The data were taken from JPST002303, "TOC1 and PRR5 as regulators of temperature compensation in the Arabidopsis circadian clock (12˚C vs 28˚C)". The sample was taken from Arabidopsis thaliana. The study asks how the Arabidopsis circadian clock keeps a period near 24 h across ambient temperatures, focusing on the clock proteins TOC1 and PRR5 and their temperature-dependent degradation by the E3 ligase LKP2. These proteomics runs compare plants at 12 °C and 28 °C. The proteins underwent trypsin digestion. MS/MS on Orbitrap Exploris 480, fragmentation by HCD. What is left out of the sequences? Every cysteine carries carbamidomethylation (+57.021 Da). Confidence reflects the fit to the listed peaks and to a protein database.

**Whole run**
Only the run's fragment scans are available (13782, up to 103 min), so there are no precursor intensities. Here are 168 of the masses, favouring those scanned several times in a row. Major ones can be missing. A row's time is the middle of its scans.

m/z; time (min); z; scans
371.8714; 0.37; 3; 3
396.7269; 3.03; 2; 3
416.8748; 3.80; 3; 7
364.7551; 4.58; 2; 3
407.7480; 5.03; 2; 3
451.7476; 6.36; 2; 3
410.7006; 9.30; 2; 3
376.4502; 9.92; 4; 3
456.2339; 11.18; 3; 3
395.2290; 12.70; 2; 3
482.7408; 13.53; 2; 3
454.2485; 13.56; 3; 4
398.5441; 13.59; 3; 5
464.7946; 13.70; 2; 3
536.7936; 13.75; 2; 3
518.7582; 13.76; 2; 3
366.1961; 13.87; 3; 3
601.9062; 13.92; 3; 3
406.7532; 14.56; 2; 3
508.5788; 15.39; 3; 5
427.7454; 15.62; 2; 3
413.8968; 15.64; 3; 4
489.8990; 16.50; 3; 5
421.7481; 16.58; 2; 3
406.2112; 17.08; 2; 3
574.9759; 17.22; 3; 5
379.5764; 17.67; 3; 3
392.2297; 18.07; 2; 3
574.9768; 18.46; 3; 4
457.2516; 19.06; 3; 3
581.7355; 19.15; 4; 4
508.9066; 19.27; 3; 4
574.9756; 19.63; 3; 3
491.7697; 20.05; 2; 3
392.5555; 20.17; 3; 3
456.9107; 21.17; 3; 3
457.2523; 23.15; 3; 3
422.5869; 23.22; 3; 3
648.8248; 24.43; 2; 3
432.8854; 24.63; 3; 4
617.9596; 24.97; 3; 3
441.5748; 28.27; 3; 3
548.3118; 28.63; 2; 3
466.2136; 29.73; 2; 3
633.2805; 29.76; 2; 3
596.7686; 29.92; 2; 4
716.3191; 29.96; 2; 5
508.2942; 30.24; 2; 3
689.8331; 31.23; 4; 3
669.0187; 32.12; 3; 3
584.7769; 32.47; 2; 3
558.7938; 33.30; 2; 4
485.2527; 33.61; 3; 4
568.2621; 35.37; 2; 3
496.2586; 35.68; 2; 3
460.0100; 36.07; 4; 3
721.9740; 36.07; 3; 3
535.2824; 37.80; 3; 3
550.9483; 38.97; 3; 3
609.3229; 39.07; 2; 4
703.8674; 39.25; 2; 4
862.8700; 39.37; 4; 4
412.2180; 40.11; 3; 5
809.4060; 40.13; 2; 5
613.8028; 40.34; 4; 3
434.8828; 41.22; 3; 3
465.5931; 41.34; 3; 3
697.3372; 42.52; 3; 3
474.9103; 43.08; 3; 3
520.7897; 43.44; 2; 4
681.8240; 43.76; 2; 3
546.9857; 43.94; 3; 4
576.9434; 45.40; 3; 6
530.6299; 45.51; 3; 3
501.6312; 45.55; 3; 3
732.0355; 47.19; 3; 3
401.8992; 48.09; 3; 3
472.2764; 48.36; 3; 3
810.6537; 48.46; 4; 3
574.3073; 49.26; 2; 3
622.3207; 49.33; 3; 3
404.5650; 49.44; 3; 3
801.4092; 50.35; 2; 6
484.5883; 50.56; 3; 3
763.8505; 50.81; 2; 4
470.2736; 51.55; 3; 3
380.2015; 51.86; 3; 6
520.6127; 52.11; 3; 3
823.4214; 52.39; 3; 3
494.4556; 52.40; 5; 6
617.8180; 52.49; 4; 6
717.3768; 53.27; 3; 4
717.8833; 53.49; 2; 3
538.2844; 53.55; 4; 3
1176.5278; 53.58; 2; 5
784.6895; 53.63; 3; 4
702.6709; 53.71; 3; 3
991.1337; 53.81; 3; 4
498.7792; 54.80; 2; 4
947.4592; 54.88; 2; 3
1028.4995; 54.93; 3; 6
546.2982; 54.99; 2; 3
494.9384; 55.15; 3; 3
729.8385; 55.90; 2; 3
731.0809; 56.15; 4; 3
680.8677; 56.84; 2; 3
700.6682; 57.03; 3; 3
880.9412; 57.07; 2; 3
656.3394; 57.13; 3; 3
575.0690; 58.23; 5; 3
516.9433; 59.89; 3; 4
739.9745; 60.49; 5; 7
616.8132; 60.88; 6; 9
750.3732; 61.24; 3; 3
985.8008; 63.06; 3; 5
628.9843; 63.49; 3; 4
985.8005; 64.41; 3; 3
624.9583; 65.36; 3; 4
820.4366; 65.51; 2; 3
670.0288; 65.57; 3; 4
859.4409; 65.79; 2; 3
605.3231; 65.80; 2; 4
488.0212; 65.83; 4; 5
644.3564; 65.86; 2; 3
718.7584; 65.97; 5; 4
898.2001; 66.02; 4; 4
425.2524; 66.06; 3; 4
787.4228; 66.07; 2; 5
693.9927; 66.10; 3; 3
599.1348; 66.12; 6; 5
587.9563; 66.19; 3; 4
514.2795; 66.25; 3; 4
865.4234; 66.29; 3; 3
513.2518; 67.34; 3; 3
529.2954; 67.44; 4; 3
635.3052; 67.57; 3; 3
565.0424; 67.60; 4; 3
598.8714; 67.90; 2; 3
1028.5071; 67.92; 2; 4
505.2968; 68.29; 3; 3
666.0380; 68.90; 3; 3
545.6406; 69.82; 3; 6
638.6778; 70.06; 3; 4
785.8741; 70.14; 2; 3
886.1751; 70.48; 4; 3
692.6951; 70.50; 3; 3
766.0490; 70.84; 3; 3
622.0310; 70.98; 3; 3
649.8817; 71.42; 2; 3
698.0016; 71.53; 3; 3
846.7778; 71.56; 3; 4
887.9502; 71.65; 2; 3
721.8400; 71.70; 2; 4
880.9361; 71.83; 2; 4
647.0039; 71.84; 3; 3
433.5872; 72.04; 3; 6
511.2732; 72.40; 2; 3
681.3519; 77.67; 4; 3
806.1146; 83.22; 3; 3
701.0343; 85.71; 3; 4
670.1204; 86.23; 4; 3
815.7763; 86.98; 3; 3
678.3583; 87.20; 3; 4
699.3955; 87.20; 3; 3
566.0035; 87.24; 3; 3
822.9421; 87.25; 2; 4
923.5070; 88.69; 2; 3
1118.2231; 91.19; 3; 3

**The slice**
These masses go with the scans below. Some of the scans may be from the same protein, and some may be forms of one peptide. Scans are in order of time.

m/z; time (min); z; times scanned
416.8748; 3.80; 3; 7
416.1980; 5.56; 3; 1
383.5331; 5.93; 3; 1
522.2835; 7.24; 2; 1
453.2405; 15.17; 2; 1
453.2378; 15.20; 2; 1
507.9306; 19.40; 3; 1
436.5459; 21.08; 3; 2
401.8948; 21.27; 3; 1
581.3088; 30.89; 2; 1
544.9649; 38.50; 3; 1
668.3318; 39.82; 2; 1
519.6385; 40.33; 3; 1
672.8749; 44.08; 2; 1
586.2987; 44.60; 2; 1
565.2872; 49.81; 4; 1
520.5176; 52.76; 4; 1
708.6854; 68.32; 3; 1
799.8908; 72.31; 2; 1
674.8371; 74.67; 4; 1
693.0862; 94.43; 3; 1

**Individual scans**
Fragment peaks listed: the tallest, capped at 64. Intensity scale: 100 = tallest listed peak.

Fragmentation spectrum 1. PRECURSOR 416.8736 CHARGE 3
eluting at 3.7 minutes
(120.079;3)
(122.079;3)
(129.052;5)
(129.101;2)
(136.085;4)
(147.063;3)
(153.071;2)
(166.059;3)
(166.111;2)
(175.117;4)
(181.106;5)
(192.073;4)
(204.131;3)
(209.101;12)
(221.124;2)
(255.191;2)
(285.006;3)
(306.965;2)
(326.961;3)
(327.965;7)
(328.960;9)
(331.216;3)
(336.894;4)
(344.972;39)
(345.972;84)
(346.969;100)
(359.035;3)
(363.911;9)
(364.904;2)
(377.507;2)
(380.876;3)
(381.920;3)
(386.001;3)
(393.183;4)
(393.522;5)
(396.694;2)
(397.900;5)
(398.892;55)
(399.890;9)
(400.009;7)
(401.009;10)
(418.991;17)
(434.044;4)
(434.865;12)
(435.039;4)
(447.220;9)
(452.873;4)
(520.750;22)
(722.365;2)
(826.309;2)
Fragment ions: y(1) +R 175.117; y(2) +R 331.216; y(2)²⁺ 166.111; y(7)²⁺ 396.694; y(8)²⁺ +T 447.220; y(9)²⁺ +F 520.750; b(2) +AH 209.101; a(2) 181.106; imm(F) 120.079
Proposed peptide: AHFTASSSERR, 0.90
Protein: Large ribosomal subunit protein uL24z (RPL26A, P51414)

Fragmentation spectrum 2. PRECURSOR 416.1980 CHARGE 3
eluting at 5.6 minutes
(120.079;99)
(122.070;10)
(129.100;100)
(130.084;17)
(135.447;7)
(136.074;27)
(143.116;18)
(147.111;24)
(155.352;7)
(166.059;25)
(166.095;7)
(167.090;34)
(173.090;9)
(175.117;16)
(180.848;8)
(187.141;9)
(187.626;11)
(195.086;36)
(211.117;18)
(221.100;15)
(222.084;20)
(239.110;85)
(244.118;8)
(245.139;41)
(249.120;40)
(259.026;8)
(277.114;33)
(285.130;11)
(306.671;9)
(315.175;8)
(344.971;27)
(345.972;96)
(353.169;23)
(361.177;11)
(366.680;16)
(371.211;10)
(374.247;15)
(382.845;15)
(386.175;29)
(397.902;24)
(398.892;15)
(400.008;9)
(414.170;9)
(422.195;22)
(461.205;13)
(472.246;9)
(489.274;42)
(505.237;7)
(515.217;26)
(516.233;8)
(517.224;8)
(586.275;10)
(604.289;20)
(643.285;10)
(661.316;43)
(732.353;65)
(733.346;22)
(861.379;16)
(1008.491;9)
Fragment ions: y(1) +K 147.111; y(3) +RA 374.247; y(3)²⁺ 187.626; y(4) +D 489.274; y(4)²⁺ 245.139; y(6) +GD 661.316; y(7) +A 732.353; y(7)²⁺ 366.680; b(2) +TH 239.110; b(3) +F 386.175; b(4) +E 515.217; y(1)-H2O 129.100; y(1)-NH3 130.084; y(4)-NH3 472.246; y(8)-H2O²⁺ 422.195; b(2)-H2O 221.100; a(2) 211.117; internal-FE-CO 249.120; internal-FE 277.114; internal-HF 285.130; internal-HFE 414.170; imm(F) 120.079
Proposed peptide: THFEAGDDRAK, 0.99
Protein: Photosystem I reaction center subunit V, chloroplastic (PSAG, Q9S7N7)

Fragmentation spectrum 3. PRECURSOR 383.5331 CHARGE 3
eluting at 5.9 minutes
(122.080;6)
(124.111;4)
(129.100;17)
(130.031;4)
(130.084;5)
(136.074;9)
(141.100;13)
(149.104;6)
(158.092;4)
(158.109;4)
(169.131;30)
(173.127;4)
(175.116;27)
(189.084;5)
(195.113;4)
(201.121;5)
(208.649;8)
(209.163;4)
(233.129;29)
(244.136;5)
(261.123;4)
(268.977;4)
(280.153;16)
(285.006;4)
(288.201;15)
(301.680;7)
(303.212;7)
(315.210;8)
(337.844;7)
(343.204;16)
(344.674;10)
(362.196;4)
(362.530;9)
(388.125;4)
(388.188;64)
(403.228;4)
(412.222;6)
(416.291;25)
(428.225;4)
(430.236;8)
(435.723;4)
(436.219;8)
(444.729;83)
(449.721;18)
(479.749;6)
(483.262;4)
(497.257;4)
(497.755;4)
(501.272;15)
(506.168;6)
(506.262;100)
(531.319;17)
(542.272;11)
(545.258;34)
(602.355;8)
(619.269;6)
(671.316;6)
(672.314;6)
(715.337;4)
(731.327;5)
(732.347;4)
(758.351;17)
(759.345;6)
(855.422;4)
Fragment ions: y(1) +R 175.116; y(4)²⁺ +NNR 280.153; y(5)²⁺ +E 344.674; y(6)²⁺ +S 388.188; y(7)²⁺ +I 444.729; y(8)²⁺ +I 501.272; b(2) +M[+15.9949]I 261.123; y(1)-NH3 158.092; y(3)-NH3 428.225; y(4)-NH3 542.272; y(5)-NH3 671.316; y(7)-H2O²⁺ 435.723; y(7)-NH3²⁺ 436.219; a(2) 233.129; precursor-CH4SO³⁺ 362.196
Proposed peptide: M[+15.9949]IISENNRR, 0.98
Protein: Small ribosomal subunit protein eS10z (RPS10A, Q9SW09)

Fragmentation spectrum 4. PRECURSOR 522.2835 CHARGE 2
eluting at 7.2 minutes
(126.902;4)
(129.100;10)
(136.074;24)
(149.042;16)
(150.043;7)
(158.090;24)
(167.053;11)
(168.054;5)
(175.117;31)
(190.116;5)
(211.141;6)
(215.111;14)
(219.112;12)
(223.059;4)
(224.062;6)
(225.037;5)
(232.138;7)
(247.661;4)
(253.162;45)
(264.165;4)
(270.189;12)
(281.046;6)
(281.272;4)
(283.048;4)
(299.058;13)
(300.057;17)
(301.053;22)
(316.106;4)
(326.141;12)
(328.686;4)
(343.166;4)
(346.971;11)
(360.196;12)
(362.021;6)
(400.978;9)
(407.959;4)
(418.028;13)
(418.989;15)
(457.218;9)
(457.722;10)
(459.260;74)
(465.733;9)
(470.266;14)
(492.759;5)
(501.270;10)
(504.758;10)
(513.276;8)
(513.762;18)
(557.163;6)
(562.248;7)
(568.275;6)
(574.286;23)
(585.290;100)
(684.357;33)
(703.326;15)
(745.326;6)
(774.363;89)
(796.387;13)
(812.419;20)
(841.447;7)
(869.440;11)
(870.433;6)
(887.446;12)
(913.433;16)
Fragment ions: y(1) +R 175.117; y(2) +G 232.138; y(3) +Q 360.196; y(4) +V 459.260; y(5) +D 574.286; y(6) +E 703.326; y(7) +A 774.363; y(8)²⁺ +R 465.733; b(2) +LR 270.189; b(4) +AE 470.266; b(5) +D 585.290; b(6) +V 684.357; b(7) +Q 812.419; b(8) +G 869.440; y(1)-NH3 158.090; y(2)-NH3 215.111; y(3)-NH3 343.166; y(8)-NH3 913.433; y(8)-NH3²⁺ 457.218; b(2)-NH3 253.162; precursor-H2O²⁺ 513.276; precursor-NH3²⁺ 513.762; y(8)-NH3²⁺ iso1 457.722
Proposed peptide: LRAEDVQGR, 0.99
Protein: Small ribosomal subunit protein eS1y (RPS3AB, Q42262) (or a close relative)

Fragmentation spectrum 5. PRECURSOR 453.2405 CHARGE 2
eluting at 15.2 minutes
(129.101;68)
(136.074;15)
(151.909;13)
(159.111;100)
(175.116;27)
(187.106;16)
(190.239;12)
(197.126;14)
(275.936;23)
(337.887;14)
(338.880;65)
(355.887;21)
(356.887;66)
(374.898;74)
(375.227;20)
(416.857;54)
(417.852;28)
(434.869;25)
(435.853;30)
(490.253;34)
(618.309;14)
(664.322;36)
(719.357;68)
Fragment ions: y(1) +R 175.116; y(3) +LS 375.227; y(4) +D 490.253; y(5) +Q 618.309; y(6) +T 719.357; b(2) +SV 187.106; a(2) 159.111
Proposed peptide: SVTQDLSR, 0.90
Protein: Uncharacterized protein T25B15_20 (T25B15_20, Q9FT57)

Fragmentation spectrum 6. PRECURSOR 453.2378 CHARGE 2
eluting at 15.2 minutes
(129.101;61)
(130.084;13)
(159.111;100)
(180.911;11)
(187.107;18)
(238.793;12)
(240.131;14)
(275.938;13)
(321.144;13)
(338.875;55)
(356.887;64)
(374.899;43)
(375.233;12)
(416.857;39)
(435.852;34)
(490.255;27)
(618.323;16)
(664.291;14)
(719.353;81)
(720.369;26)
Same precursor as scan 5 and at about the same time. Shared peaks include scan 5's b(2), y(3), y(4) and y(5).
Fragment ions: y(3) +LSR 375.233; y(4) +D 490.255; y(5) +Q 618.323; b(2) +SV 187.107; a(2) 159.111
Proposed peptide: SVTQDLSR, 0.99
Protein: Uncharacterized protein T25B15_20 (T25B15_20, Q9FT57)

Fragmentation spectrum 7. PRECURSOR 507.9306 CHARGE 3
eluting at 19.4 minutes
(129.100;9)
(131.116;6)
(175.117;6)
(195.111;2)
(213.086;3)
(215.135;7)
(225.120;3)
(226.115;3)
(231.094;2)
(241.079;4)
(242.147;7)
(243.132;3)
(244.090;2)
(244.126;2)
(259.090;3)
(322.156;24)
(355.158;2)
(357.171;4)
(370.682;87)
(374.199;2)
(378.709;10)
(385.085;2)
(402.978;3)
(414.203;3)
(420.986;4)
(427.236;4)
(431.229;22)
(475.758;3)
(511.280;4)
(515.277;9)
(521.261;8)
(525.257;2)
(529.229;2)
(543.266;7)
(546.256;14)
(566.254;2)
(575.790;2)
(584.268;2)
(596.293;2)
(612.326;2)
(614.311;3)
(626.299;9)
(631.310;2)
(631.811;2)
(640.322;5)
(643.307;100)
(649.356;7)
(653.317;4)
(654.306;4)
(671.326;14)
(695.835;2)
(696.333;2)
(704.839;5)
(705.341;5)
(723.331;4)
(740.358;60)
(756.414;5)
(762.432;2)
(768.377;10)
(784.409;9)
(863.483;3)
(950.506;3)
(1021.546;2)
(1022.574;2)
Fragment ions: y(1) +R 175.117; y(5) 521.261; y(6) +K 649.356; y(7) +L 762.432; y(8) +T 863.483; y(9) +S 950.506; y(9)²⁺ 475.758; y(10) +A 1021.546; y(10)²⁺ 511.280; y(11)²⁺ +E 575.790; y(12)²⁺ +E 640.322; y(13)²⁺ +E 704.839; b(2) +IE 243.132; y(12)-H2O²⁺ 631.310; y(12)-NH3²⁺ 631.811; y(13)-H2O²⁺ 695.835; y(13)-NH3²⁺ 696.333; b(2)-H2O 225.120; a(2) 215.135; y(13)²⁺ iso1 705.341
Proposed peptide: IEEEASTLKGSTTR, 0.90
Protein: Protein disulfide-isomerase like 2-1 (PDIL2-1, O22263)

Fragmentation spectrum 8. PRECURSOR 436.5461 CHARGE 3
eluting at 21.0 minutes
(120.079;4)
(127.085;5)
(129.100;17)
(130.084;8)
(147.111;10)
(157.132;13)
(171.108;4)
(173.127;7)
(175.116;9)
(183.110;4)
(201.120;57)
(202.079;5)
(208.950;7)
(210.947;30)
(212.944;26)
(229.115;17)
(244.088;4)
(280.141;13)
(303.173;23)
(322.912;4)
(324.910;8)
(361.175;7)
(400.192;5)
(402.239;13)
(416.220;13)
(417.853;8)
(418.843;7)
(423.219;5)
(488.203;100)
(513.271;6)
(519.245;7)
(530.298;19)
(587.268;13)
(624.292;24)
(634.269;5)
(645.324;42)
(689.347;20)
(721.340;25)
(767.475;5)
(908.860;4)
Fragment ions: y(1) +K 147.111; y(3) +FE 423.219; y(5) +SN 624.292; y(6) +P 721.340; y(6)²⁺ 361.175; b(4) 488.203; b(5) +V 587.268; y(1)-H2O 129.100; y(1)-NH3 130.084; y(4)-H2O 519.245; imm(F) 120.079
Proposed peptide: SREDVPSNFEK, 0.99
Protein: Brefeldin A-inhibited guanine nucleotide-exchange protein 5 (BIG5, F4IXW2)
Likely interfering peptide: DLDQVAGR, charge 2, m/z 437.23; its peaks: y(1) 175.116; b(2) 229.115; y(3) 303.173; y(4) 402.239; y(5) 530.298; y(6) 645.324

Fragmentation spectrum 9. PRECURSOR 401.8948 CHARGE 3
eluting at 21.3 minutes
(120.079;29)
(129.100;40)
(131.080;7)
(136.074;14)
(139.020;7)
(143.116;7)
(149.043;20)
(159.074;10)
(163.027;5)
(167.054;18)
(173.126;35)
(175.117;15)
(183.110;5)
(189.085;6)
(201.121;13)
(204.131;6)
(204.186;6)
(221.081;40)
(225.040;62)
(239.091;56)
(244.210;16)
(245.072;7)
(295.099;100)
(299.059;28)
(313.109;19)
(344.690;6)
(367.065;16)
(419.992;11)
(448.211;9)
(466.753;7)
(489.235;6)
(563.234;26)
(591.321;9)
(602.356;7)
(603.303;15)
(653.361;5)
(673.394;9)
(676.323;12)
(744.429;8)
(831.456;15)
Fragment ions: y(1) +R 175.117; y(5) 602.356; y(6) +A 673.394; y(7) +A 744.429; y(8) +S 831.456; y(9)²⁺ +T 466.753; b(2) +IS 201.121; b(2)-H2O 183.110; a(2) 173.126
Proposed peptide: ISATSAAEVAKR, 0.99
Protein: Similarity to transcription regulator (Q9FK48)

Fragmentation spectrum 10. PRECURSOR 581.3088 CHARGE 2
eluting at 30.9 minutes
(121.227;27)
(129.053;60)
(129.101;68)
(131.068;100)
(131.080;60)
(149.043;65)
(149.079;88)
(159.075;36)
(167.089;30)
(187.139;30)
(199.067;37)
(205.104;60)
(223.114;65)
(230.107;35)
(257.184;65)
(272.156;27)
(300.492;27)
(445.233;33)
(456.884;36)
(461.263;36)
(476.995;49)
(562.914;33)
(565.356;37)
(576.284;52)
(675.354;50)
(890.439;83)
Fragment ions: y(4) 461.263; y(6) +VD 675.354; b(2) +SA 159.075; b(3) +L 272.156; y(1)-H2O 129.101; a(2) 131.080
Proposed peptide: SALSQVDSQVK, 0.60; alternatively none of these, 0.40
Protein: External alternative NAD(P)H-ubiquinone oxidoreductase B2, mitochondrial (NDB2, Q94BV7), if the peptide is right

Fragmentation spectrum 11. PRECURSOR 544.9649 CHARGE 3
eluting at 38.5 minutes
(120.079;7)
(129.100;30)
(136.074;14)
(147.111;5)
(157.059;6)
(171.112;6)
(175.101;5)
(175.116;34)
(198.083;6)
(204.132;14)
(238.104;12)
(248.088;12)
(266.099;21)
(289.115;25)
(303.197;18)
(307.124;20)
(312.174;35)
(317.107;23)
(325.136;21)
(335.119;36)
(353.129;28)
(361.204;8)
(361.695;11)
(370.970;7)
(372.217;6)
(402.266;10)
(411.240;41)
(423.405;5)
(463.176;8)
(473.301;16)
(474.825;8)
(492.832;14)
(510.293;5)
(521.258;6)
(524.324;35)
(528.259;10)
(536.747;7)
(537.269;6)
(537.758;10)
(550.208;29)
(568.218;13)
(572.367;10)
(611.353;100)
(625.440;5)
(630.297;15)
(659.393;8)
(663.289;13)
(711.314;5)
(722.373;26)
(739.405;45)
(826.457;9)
Fragment ions: y(1) +K 147.111; y(2) +G 204.132; y(3) +V 303.197; y(4) +V 402.266; y(5) +A 473.301; y(6) +V 572.367; y(7) +S 659.393; b(4) 372.217; b(6) +EE 630.297; y(1)-H2O 129.100
Proposed peptide: GSKVEELGSSSVAVVGK, 0.90
Protein: Protein CLMP1 (CLMP1, O48802)

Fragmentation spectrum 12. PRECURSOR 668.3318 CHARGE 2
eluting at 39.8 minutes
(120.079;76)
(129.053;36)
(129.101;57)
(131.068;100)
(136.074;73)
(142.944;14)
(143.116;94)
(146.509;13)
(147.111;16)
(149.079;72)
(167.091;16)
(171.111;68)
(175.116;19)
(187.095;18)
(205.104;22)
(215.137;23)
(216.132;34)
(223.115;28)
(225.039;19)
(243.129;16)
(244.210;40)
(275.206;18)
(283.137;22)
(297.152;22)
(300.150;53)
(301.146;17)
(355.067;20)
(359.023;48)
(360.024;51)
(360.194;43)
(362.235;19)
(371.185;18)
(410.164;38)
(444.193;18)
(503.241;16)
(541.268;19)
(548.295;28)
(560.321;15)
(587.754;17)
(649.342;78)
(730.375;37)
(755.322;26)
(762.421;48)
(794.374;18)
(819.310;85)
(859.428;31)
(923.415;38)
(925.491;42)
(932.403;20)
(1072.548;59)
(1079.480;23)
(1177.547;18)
Fragment ions: y(1) +R 175.116; y(3) +GQ 360.194; y(7) 794.374; y(8) +E 923.415; b(2) +GI 171.111; b(3) +E 300.150; y(7)-CH4SO 730.375; a(2) 143.116
Proposed peptide: GIELESM[+15.9949]SIGQR, 0.99
Protein: Brefeldin A-inhibited guanine nucleotide-exchange protein 5 (BIG5, F4IXW2)
Likely interfering peptide: M[+15.9949]KEGQNDIFYITGESKK, charge 3, m/z 668.66; its peaks: y(1) 147.111; y(2) 275.206; y(3) 362.235; y(5) 548.295; y(6) 649.342; y(7) 762.421; y(8) 925.491; b(8) 932.403; y(9) 1072.548

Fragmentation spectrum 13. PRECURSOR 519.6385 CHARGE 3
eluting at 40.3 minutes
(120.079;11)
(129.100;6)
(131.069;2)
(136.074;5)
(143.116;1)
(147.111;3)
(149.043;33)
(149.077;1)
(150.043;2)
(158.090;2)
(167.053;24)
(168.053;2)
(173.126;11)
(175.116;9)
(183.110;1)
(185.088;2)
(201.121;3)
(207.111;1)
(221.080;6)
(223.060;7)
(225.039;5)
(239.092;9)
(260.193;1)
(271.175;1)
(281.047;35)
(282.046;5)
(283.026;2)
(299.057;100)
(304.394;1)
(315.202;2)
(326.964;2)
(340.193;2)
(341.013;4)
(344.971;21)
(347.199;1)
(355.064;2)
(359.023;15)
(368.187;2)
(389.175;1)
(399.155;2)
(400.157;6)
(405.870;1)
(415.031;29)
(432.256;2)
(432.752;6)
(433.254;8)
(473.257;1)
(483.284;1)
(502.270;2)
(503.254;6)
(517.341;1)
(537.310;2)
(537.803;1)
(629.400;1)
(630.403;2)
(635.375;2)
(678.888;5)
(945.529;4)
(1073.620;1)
Fragment ions: y(1) +R 175.116; y(4) +TLK 517.341; y(8) 945.529; y(8)²⁺ 473.257; y(9) +K 1073.620; y(9)²⁺ 537.310; y(11)²⁺ +PV 635.375; y(12)²⁺ +S 678.888; b(2) +SI 201.121; y(1)-NH3 158.090; b(2)-H2O 183.110; a(2) 173.126
Proposed peptide: SISPVKADELTLKR, 0.90
Protein: Protein disulfide-isomerase like 2-1 (PDIL2-1, O22263)

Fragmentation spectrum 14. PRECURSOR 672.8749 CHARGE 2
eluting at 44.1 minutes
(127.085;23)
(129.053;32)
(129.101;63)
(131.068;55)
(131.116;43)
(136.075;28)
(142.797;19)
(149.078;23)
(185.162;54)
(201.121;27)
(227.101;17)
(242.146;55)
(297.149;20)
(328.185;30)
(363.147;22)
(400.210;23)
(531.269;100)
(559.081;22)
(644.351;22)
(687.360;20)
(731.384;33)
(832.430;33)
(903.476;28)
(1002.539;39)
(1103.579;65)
Fragment ions: y(5) 531.269; y(6) +L 644.351; y(7) +S 731.384; y(8) +T 832.430; y(10) +GL 1002.539; y(11) +T 1103.579; b(2) +IQ 242.146; b(4) +TG 400.210; y(1)-H2O 129.101; y(2)-NH3 201.121; internal-PE 227.101
Proposed peptide: IQTGLTSLPESAK, 0.99
Protein: Uncharacterized protein T25B15_20 (T25B15_20, Q9FT57)

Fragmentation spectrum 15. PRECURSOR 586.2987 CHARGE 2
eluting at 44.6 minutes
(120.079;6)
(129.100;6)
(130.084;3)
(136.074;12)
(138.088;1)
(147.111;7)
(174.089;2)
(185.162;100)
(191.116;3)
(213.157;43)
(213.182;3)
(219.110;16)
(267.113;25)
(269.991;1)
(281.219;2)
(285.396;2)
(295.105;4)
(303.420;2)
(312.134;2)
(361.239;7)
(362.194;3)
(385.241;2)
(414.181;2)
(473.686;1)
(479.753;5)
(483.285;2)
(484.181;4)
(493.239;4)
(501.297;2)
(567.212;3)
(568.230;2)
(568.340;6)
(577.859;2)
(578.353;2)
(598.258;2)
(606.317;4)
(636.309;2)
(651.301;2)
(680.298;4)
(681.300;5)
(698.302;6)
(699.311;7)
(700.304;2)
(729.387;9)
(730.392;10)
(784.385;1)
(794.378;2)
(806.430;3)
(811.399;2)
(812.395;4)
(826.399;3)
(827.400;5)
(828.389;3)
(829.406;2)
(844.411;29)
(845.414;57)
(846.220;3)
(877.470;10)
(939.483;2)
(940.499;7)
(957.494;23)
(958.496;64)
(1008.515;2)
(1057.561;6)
Fragment ions: y(1) +K 147.111; y(4) +GSA 362.194; y(5) +M 493.239; y(6) +I 606.317; y(8) +TV 806.430; y(9) +A 877.470; y(10) +M 1008.515; b(2) +YM 295.105; y(1)-H2O 129.100; y(1)-NH3 130.084; a(2) 267.113; imm(Y) 136.074
Proposed peptide: YMATVIMGSAK, 0.90
Protein: WD repeat-containing protein LWD2 (LWD2, Q38960)

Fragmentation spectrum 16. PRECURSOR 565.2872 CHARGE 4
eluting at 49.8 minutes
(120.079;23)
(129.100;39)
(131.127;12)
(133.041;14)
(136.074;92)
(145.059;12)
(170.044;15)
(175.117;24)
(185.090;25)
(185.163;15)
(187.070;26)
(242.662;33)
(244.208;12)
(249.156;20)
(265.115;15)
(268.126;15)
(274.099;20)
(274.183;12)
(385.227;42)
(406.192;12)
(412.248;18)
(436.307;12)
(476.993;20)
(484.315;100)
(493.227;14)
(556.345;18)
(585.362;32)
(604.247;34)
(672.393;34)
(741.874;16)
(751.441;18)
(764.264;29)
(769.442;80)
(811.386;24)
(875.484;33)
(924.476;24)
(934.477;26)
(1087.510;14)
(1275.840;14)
Fragment ions: y(1) +R 175.117; y(2) +V 274.183; y(4) +PL 484.315; y(4)²⁺ 242.662; y(5) +T 585.362; y(6) +S 672.393; y(7) +P 769.442; y(7)²⁺ 385.227; b(7) 811.386; b(9) +IY 1087.510; b(10)³⁺ +E 406.192; y(7)-H2O 751.441; y(17)-H2O²⁺ 934.477; internal-SG 145.059; internal-PS 185.090; internal-GE 187.070; internal-ESG 274.099; imm(Y) 136.074
Proposed peptide: DKEHSTIIYESGEPSTPLVR, 0.90
Protein: WD repeat-containing protein LWD2 (LWD2, Q38960)

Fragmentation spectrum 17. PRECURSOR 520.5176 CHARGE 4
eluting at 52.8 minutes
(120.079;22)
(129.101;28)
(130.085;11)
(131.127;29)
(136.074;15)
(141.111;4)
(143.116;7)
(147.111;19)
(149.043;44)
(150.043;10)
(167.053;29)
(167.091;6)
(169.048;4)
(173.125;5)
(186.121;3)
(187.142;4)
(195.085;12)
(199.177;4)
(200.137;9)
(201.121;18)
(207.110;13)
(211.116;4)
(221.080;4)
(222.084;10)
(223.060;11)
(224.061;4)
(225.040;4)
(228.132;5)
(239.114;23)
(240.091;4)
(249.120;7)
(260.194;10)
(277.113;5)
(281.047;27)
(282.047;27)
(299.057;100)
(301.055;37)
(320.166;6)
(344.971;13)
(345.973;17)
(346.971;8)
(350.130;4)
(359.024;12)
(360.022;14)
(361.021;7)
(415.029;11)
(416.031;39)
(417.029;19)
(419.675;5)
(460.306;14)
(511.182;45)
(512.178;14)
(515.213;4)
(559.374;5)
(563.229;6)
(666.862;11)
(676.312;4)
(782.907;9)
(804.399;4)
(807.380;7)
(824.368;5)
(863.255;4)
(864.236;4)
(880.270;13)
Relative to scan 2, this peptide measures about 832.47 Da heavier. The peaks in common include scan 2's b(2) and y(1). Moved by the same mass, divided by the ion's charge: that scan's y(7)²⁺ to 782.907 (y(14)²⁺ here).
Fragment ions: y(1) +K 147.111; y(2) +L 260.194; y(3)²⁺ +L 187.142; y(4) +S 460.306; y(5) +V 559.374; y(14)²⁺ 782.907; b(2) +TH 239.114; b(9)²⁺ 515.213; y(1)-H2O 129.101; y(1)-NH3 130.085; a(2) 211.116; imm(F) 120.079; imm(Y) 136.074
Proposed peptide: THFEAGDDRAKEYVSLLK, 0.90
Protein: Photosystem I reaction center subunit V, chloroplastic (PSAG, Q9S7N7)

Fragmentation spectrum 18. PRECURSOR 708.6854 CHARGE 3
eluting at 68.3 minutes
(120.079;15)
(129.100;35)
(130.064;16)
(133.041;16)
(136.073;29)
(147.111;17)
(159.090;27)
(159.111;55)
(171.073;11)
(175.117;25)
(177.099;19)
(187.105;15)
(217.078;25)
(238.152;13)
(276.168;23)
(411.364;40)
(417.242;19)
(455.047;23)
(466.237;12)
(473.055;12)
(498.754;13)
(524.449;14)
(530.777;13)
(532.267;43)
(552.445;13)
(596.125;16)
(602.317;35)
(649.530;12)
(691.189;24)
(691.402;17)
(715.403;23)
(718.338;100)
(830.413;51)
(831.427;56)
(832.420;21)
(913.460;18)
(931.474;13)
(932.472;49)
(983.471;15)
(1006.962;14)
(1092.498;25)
Fragment ions: y(1) +R 175.117; y(3) +IE 417.242; y(4) +D 532.267; y(5) +W 718.338; y(6) +I 831.427; y(7) +T 932.472; y(8) +C 1092.498; b(6) 602.317; b(7) +I 715.403; b(9) +DT 931.474; b(9)²⁺ 466.237; b(9)-H2O 913.460; internal-DT 217.078; imm(C(cam)) 133.041; imm(W) 159.090
Proposed peptide: RIGTSSIDTTCTIWDIER, 0.99
Protein: WD repeat-containing protein LWD2 (LWD2, Q38960)

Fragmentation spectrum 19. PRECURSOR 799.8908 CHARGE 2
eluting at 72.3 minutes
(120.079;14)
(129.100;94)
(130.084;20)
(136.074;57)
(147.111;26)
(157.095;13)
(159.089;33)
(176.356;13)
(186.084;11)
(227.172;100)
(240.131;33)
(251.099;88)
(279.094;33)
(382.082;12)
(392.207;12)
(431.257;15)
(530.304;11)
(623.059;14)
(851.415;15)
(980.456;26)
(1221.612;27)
Fragment ions: y(1) +K 147.111; y(4) +NGI 431.257; y(7) +QYE 851.415; y(8) +E 980.456; b(2) +DY 279.094; y(1)-H2O 129.100; y(1)-NH3 130.084; a(2) 251.099; internal-VG 157.095; imm(Y) 136.074
Proposed peptide: DYVGALEQYENGIK, 0.90
Protein: Protein CLMP1 (CLMP1, O48802)

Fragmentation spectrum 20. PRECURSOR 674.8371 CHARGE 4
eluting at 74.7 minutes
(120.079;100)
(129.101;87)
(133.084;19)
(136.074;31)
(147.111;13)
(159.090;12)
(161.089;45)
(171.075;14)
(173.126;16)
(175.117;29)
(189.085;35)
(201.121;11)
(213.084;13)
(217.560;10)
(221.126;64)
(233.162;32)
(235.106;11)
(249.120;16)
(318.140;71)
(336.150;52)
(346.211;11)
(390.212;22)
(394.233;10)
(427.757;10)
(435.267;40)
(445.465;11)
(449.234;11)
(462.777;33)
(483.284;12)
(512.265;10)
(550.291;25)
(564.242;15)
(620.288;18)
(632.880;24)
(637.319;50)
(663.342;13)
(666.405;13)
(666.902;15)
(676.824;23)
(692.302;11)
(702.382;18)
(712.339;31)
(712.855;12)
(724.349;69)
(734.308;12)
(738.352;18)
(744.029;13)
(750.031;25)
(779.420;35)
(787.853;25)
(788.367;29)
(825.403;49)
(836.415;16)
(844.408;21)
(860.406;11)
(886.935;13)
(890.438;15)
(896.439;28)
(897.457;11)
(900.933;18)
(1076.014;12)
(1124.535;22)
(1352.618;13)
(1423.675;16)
Fragment ions: y(1) +R 175.117; y(3) +FL 435.267; y(4) +D 550.291; y(5) +S 637.319; y(6) +S 724.349; y(7) +T 825.403; y(8) +A 896.439; y(18)²⁺ 1076.014; y(19)²⁺ +P 1124.535; y(19)³⁺ 750.031; b(2) +TS 189.085; b(3) +F 336.150; b(4) +I 449.234; b(13)²⁺ 787.853; b(14)²⁺ +L 844.408; b(15)²⁺ +L 900.933; y(5)-NH3 620.288; b(2)-H2O 171.075; b(3)-H2O 318.140; a(2) 161.089; internal-PD 213.084; internal-SF 235.106; imm(F) 120.079
Proposed peptide: TSFIPDKECQRPDLLATSSDFLR, 0.99
Protein: WD repeat-containing protein LWD2 (LWD2, Q38960)

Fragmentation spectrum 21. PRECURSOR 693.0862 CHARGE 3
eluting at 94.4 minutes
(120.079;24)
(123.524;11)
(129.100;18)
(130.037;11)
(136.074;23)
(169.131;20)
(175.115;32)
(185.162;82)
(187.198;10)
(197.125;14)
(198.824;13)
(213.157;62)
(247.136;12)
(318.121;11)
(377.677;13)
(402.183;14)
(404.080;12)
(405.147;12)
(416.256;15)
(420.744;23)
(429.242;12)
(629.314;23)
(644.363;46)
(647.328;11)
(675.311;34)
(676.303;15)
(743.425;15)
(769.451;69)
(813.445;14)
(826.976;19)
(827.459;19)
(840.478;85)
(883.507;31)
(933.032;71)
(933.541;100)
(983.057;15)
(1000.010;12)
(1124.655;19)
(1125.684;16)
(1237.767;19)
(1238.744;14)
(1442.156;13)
Fragment ions: y(1) +R 175.115; y(3) +LQ 416.256; y(5) +VE 644.363; y(6) +V 743.425; y(7) +P 840.478; y(7)²⁺ 420.744; y(13)²⁺ 769.451; y(15)²⁺ +LD 883.507; y(16)²⁺ +V 933.032; b(2) +IV 213.157; b(10) 1124.655; a(2) 185.162; internal-PV-CO 169.131; internal-PV 197.125; internal-FPAL 429.242; imm(F) 120.079; y(16)²⁺ iso1 933.541
Proposed peptide: IVVLDIRFPALPVVELQR, 0.90
Protein: WD repeat-containing protein LWD2 (LWD2, Q38960)

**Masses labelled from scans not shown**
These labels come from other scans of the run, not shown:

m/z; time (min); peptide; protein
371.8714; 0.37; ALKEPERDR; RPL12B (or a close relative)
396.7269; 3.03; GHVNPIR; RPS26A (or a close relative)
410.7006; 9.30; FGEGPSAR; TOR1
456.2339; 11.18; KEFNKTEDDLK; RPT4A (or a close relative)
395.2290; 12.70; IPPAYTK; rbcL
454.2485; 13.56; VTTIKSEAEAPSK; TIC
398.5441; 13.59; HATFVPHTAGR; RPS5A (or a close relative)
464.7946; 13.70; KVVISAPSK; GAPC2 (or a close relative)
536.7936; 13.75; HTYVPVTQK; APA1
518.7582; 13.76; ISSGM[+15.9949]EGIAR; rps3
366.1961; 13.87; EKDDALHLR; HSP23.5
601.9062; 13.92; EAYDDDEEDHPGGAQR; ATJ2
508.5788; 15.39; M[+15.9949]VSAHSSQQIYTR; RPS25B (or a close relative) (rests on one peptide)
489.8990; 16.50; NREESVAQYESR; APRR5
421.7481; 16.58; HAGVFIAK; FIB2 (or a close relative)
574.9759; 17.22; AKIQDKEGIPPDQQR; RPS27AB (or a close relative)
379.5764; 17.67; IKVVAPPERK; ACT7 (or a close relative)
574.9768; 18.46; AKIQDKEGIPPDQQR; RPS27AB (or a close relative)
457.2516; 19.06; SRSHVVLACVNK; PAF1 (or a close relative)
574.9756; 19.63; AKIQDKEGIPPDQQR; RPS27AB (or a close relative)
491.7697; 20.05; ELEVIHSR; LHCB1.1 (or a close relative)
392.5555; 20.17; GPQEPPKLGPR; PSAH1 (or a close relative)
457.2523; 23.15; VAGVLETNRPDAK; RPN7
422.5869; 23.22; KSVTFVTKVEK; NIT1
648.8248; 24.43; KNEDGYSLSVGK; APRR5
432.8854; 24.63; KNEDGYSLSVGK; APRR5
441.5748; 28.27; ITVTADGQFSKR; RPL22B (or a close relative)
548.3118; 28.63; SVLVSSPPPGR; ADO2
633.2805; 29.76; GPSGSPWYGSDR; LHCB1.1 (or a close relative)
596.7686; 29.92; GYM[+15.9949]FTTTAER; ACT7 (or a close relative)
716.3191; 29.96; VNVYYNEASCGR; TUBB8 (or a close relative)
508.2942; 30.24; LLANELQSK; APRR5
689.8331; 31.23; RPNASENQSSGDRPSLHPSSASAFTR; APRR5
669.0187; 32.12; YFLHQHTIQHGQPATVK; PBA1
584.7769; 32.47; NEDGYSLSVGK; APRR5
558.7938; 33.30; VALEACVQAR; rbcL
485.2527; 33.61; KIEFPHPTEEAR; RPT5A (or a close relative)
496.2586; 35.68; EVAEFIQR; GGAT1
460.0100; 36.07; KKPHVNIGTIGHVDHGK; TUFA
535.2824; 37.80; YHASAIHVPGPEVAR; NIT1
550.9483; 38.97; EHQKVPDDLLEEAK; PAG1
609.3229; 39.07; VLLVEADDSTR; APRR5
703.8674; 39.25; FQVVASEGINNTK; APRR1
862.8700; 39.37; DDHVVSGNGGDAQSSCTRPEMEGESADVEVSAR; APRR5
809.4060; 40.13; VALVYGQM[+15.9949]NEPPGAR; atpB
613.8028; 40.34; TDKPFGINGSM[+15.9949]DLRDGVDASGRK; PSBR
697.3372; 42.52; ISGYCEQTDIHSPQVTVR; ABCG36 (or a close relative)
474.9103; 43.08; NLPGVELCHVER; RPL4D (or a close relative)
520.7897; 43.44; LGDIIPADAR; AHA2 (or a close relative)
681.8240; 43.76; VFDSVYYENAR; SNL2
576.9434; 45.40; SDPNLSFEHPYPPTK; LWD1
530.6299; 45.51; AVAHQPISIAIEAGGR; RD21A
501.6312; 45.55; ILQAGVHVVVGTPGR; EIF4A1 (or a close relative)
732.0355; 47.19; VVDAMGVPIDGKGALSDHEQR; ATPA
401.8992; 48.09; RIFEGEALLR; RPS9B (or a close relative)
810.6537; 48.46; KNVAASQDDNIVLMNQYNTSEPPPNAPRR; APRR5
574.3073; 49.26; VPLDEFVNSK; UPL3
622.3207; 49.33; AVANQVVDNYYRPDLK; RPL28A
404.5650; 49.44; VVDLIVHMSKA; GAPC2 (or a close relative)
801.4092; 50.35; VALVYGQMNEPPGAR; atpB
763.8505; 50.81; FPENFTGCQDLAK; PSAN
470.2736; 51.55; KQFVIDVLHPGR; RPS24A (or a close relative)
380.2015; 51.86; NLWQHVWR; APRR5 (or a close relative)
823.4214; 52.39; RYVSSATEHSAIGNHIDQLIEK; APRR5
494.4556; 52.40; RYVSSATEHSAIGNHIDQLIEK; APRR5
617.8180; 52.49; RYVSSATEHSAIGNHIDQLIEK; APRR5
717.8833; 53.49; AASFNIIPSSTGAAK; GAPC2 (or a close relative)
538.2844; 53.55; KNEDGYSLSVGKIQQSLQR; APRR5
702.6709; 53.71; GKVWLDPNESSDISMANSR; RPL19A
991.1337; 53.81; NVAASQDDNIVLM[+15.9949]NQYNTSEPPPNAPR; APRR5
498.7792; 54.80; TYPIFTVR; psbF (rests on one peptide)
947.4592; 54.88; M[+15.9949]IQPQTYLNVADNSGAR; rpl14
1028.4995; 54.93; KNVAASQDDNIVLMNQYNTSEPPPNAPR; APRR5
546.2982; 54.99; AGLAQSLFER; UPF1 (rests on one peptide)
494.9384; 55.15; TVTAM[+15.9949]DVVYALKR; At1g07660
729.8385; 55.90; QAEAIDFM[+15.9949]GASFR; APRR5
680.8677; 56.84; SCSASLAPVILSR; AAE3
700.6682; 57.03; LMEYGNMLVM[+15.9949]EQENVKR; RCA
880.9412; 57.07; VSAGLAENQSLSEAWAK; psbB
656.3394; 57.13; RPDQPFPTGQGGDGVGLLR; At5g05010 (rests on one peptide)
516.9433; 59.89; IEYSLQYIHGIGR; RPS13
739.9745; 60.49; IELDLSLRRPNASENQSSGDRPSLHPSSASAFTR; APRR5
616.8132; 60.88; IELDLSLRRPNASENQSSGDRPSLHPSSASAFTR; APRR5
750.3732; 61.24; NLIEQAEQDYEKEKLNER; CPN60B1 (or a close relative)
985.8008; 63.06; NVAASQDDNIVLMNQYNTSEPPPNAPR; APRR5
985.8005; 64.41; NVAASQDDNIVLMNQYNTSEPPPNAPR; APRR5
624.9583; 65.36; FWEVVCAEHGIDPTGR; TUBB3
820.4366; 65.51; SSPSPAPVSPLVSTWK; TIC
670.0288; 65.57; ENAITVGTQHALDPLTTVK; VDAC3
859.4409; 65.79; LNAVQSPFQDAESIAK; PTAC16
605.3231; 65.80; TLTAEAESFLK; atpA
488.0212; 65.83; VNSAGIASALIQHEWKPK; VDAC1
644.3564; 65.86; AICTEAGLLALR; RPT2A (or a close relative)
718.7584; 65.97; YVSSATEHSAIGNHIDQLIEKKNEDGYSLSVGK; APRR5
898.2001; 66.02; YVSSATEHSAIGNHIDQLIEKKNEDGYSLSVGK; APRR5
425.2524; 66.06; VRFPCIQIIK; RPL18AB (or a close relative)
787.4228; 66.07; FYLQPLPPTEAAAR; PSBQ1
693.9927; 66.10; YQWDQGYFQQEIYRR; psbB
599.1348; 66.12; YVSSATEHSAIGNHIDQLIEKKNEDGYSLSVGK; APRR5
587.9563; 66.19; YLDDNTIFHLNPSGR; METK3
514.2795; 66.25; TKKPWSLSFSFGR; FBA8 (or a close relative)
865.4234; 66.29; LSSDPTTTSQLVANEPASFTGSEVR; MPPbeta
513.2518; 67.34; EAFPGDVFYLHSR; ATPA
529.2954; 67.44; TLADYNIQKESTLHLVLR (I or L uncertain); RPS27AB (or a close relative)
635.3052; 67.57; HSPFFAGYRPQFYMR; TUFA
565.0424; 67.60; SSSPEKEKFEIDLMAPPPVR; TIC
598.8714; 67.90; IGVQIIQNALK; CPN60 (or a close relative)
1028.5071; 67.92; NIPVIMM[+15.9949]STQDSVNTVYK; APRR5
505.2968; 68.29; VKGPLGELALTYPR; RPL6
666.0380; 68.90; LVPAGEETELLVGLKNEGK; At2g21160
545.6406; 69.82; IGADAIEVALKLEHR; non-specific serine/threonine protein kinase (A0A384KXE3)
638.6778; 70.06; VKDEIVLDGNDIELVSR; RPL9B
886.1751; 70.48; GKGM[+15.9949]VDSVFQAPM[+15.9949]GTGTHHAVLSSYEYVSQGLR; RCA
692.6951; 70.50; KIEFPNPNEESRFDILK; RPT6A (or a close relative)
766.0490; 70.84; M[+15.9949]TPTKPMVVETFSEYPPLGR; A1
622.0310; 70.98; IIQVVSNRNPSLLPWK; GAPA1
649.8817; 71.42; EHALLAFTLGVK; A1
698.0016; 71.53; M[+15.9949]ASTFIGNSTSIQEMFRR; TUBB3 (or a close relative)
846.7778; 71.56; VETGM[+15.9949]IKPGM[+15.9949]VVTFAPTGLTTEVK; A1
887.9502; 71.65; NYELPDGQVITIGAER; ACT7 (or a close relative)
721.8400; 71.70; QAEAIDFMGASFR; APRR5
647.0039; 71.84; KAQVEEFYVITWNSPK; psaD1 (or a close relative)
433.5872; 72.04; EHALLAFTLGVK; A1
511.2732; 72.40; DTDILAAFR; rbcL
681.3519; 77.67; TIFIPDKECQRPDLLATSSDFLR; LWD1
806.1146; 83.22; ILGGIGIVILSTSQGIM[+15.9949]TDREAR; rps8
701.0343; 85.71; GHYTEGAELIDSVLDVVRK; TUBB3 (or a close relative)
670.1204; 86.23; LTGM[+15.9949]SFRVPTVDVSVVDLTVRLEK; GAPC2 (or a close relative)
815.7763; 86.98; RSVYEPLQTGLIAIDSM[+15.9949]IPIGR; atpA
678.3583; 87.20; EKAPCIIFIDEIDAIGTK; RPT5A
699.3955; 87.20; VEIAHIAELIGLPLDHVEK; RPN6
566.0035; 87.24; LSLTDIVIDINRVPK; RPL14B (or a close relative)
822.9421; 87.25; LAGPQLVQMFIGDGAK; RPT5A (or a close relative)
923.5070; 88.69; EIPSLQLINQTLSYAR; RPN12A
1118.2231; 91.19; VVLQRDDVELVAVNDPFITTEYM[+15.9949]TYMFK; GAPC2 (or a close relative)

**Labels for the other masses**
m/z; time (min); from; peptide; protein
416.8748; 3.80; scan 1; AHFTASSSERR; RPL26A
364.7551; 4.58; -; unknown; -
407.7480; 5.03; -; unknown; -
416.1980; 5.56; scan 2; THFEAGDDRAK; PSAG
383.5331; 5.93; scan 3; M[+15.9949]IISENNRR; RPS10A
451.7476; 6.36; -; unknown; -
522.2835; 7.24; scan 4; LRAEDVQGR; RPS3AB (or a close relative)
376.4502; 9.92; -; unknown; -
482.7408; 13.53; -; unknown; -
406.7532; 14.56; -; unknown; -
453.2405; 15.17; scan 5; SVTQDLSR; Uncharacterized protein T25B15_20 (Q9FT57)
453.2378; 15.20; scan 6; SVTQDLSR; Uncharacterized protein T25B15_20 (Q9FT57)
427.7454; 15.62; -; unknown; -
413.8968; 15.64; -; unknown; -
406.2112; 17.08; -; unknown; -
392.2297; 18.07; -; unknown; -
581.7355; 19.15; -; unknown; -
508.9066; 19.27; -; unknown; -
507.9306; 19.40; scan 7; IEEEASTLKGSTTR; PDIL2-1
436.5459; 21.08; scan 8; SREDVPSNFEK; BIG5
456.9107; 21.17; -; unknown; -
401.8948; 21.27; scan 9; ISATSAAEVAKR; Similarity to transcription regulator (Q9FK48)
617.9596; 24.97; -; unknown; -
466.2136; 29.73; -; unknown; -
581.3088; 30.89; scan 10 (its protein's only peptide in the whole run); SALSQVDSQVK (uncertain); NDB2, if the peptide is right (rests on one peptide)
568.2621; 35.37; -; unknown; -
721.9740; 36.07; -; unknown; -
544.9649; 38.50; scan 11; GSKVEELGSSSVAVVGK; CLMP1
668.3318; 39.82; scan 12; GIELESM[+15.9949]SIGQR; BIG5
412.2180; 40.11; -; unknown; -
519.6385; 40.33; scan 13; SISPVKADELTLKR; PDIL2-1
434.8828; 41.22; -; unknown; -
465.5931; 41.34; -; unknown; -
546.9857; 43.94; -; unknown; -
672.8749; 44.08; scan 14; IQTGLTSLPESAK; Uncharacterized protein T25B15_20 (Q9FT57)
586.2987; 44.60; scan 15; YMATVIMGSAK; LWD2
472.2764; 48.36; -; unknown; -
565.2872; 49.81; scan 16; DKEHSTIIYESGEPSTPLVR; LWD2
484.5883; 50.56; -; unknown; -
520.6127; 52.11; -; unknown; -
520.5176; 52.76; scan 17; THFEAGDDRAKEYVSLLK; PSAG
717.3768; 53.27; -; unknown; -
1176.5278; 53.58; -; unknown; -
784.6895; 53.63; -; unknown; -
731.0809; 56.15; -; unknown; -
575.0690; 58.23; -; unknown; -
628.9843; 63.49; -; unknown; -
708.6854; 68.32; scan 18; RIGTSSIDTTCTIWDIER; LWD2
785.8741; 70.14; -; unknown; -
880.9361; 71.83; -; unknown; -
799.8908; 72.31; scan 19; DYVGALEQYENGIK; CLMP1
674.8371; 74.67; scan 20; TSFIPDKECQRPDLLATSSDFLR; LWD2
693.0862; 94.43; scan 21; IVVLDIRFPALPVVELQR; LWD2

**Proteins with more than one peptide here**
- Scans 2 and 17: 2 peptides of Photosystem I reaction center subunit V, chloroplastic (PSAG, Q9S7N7). These scans cover residues 103-120 of its 160 residues.
- Scans 5, 6 and 14: 2 peptides of Uncharacterized protein T25B15_20 (T25B15_20, Q9FT57). These scans cover residues 1469-1476 and 1601-1613 of its 1677 residues.
- Scans 7 and 13: 2 peptides of Protein disulfide-isomerase like 2-1 (PDIL2-1, O22263). These scans cover residues 291-304 and 338-351 of its 361 residues.
- Scans 8 and 12: 2 peptides of Brefeldin A-inhibited guanine nucleotide-exchange protein 5 (BIG5, F4IXW2). These scans cover residues 325-336 and 565-575 of its 1739 residues.
- Scans 11 and 19: 2 peptides of Protein CLMP1 (CLMP1, O48802). These scans cover residues 66-79 and 266-282 of its 751 residues.
- Scans 15, 16, 18, 20 and 21: 5 peptides of WD repeat-containing protein LWD2 (LWD2, Q38960). These scans cover residues 87-109, 150-167, 208-227 and 237-265 of its 346 residues.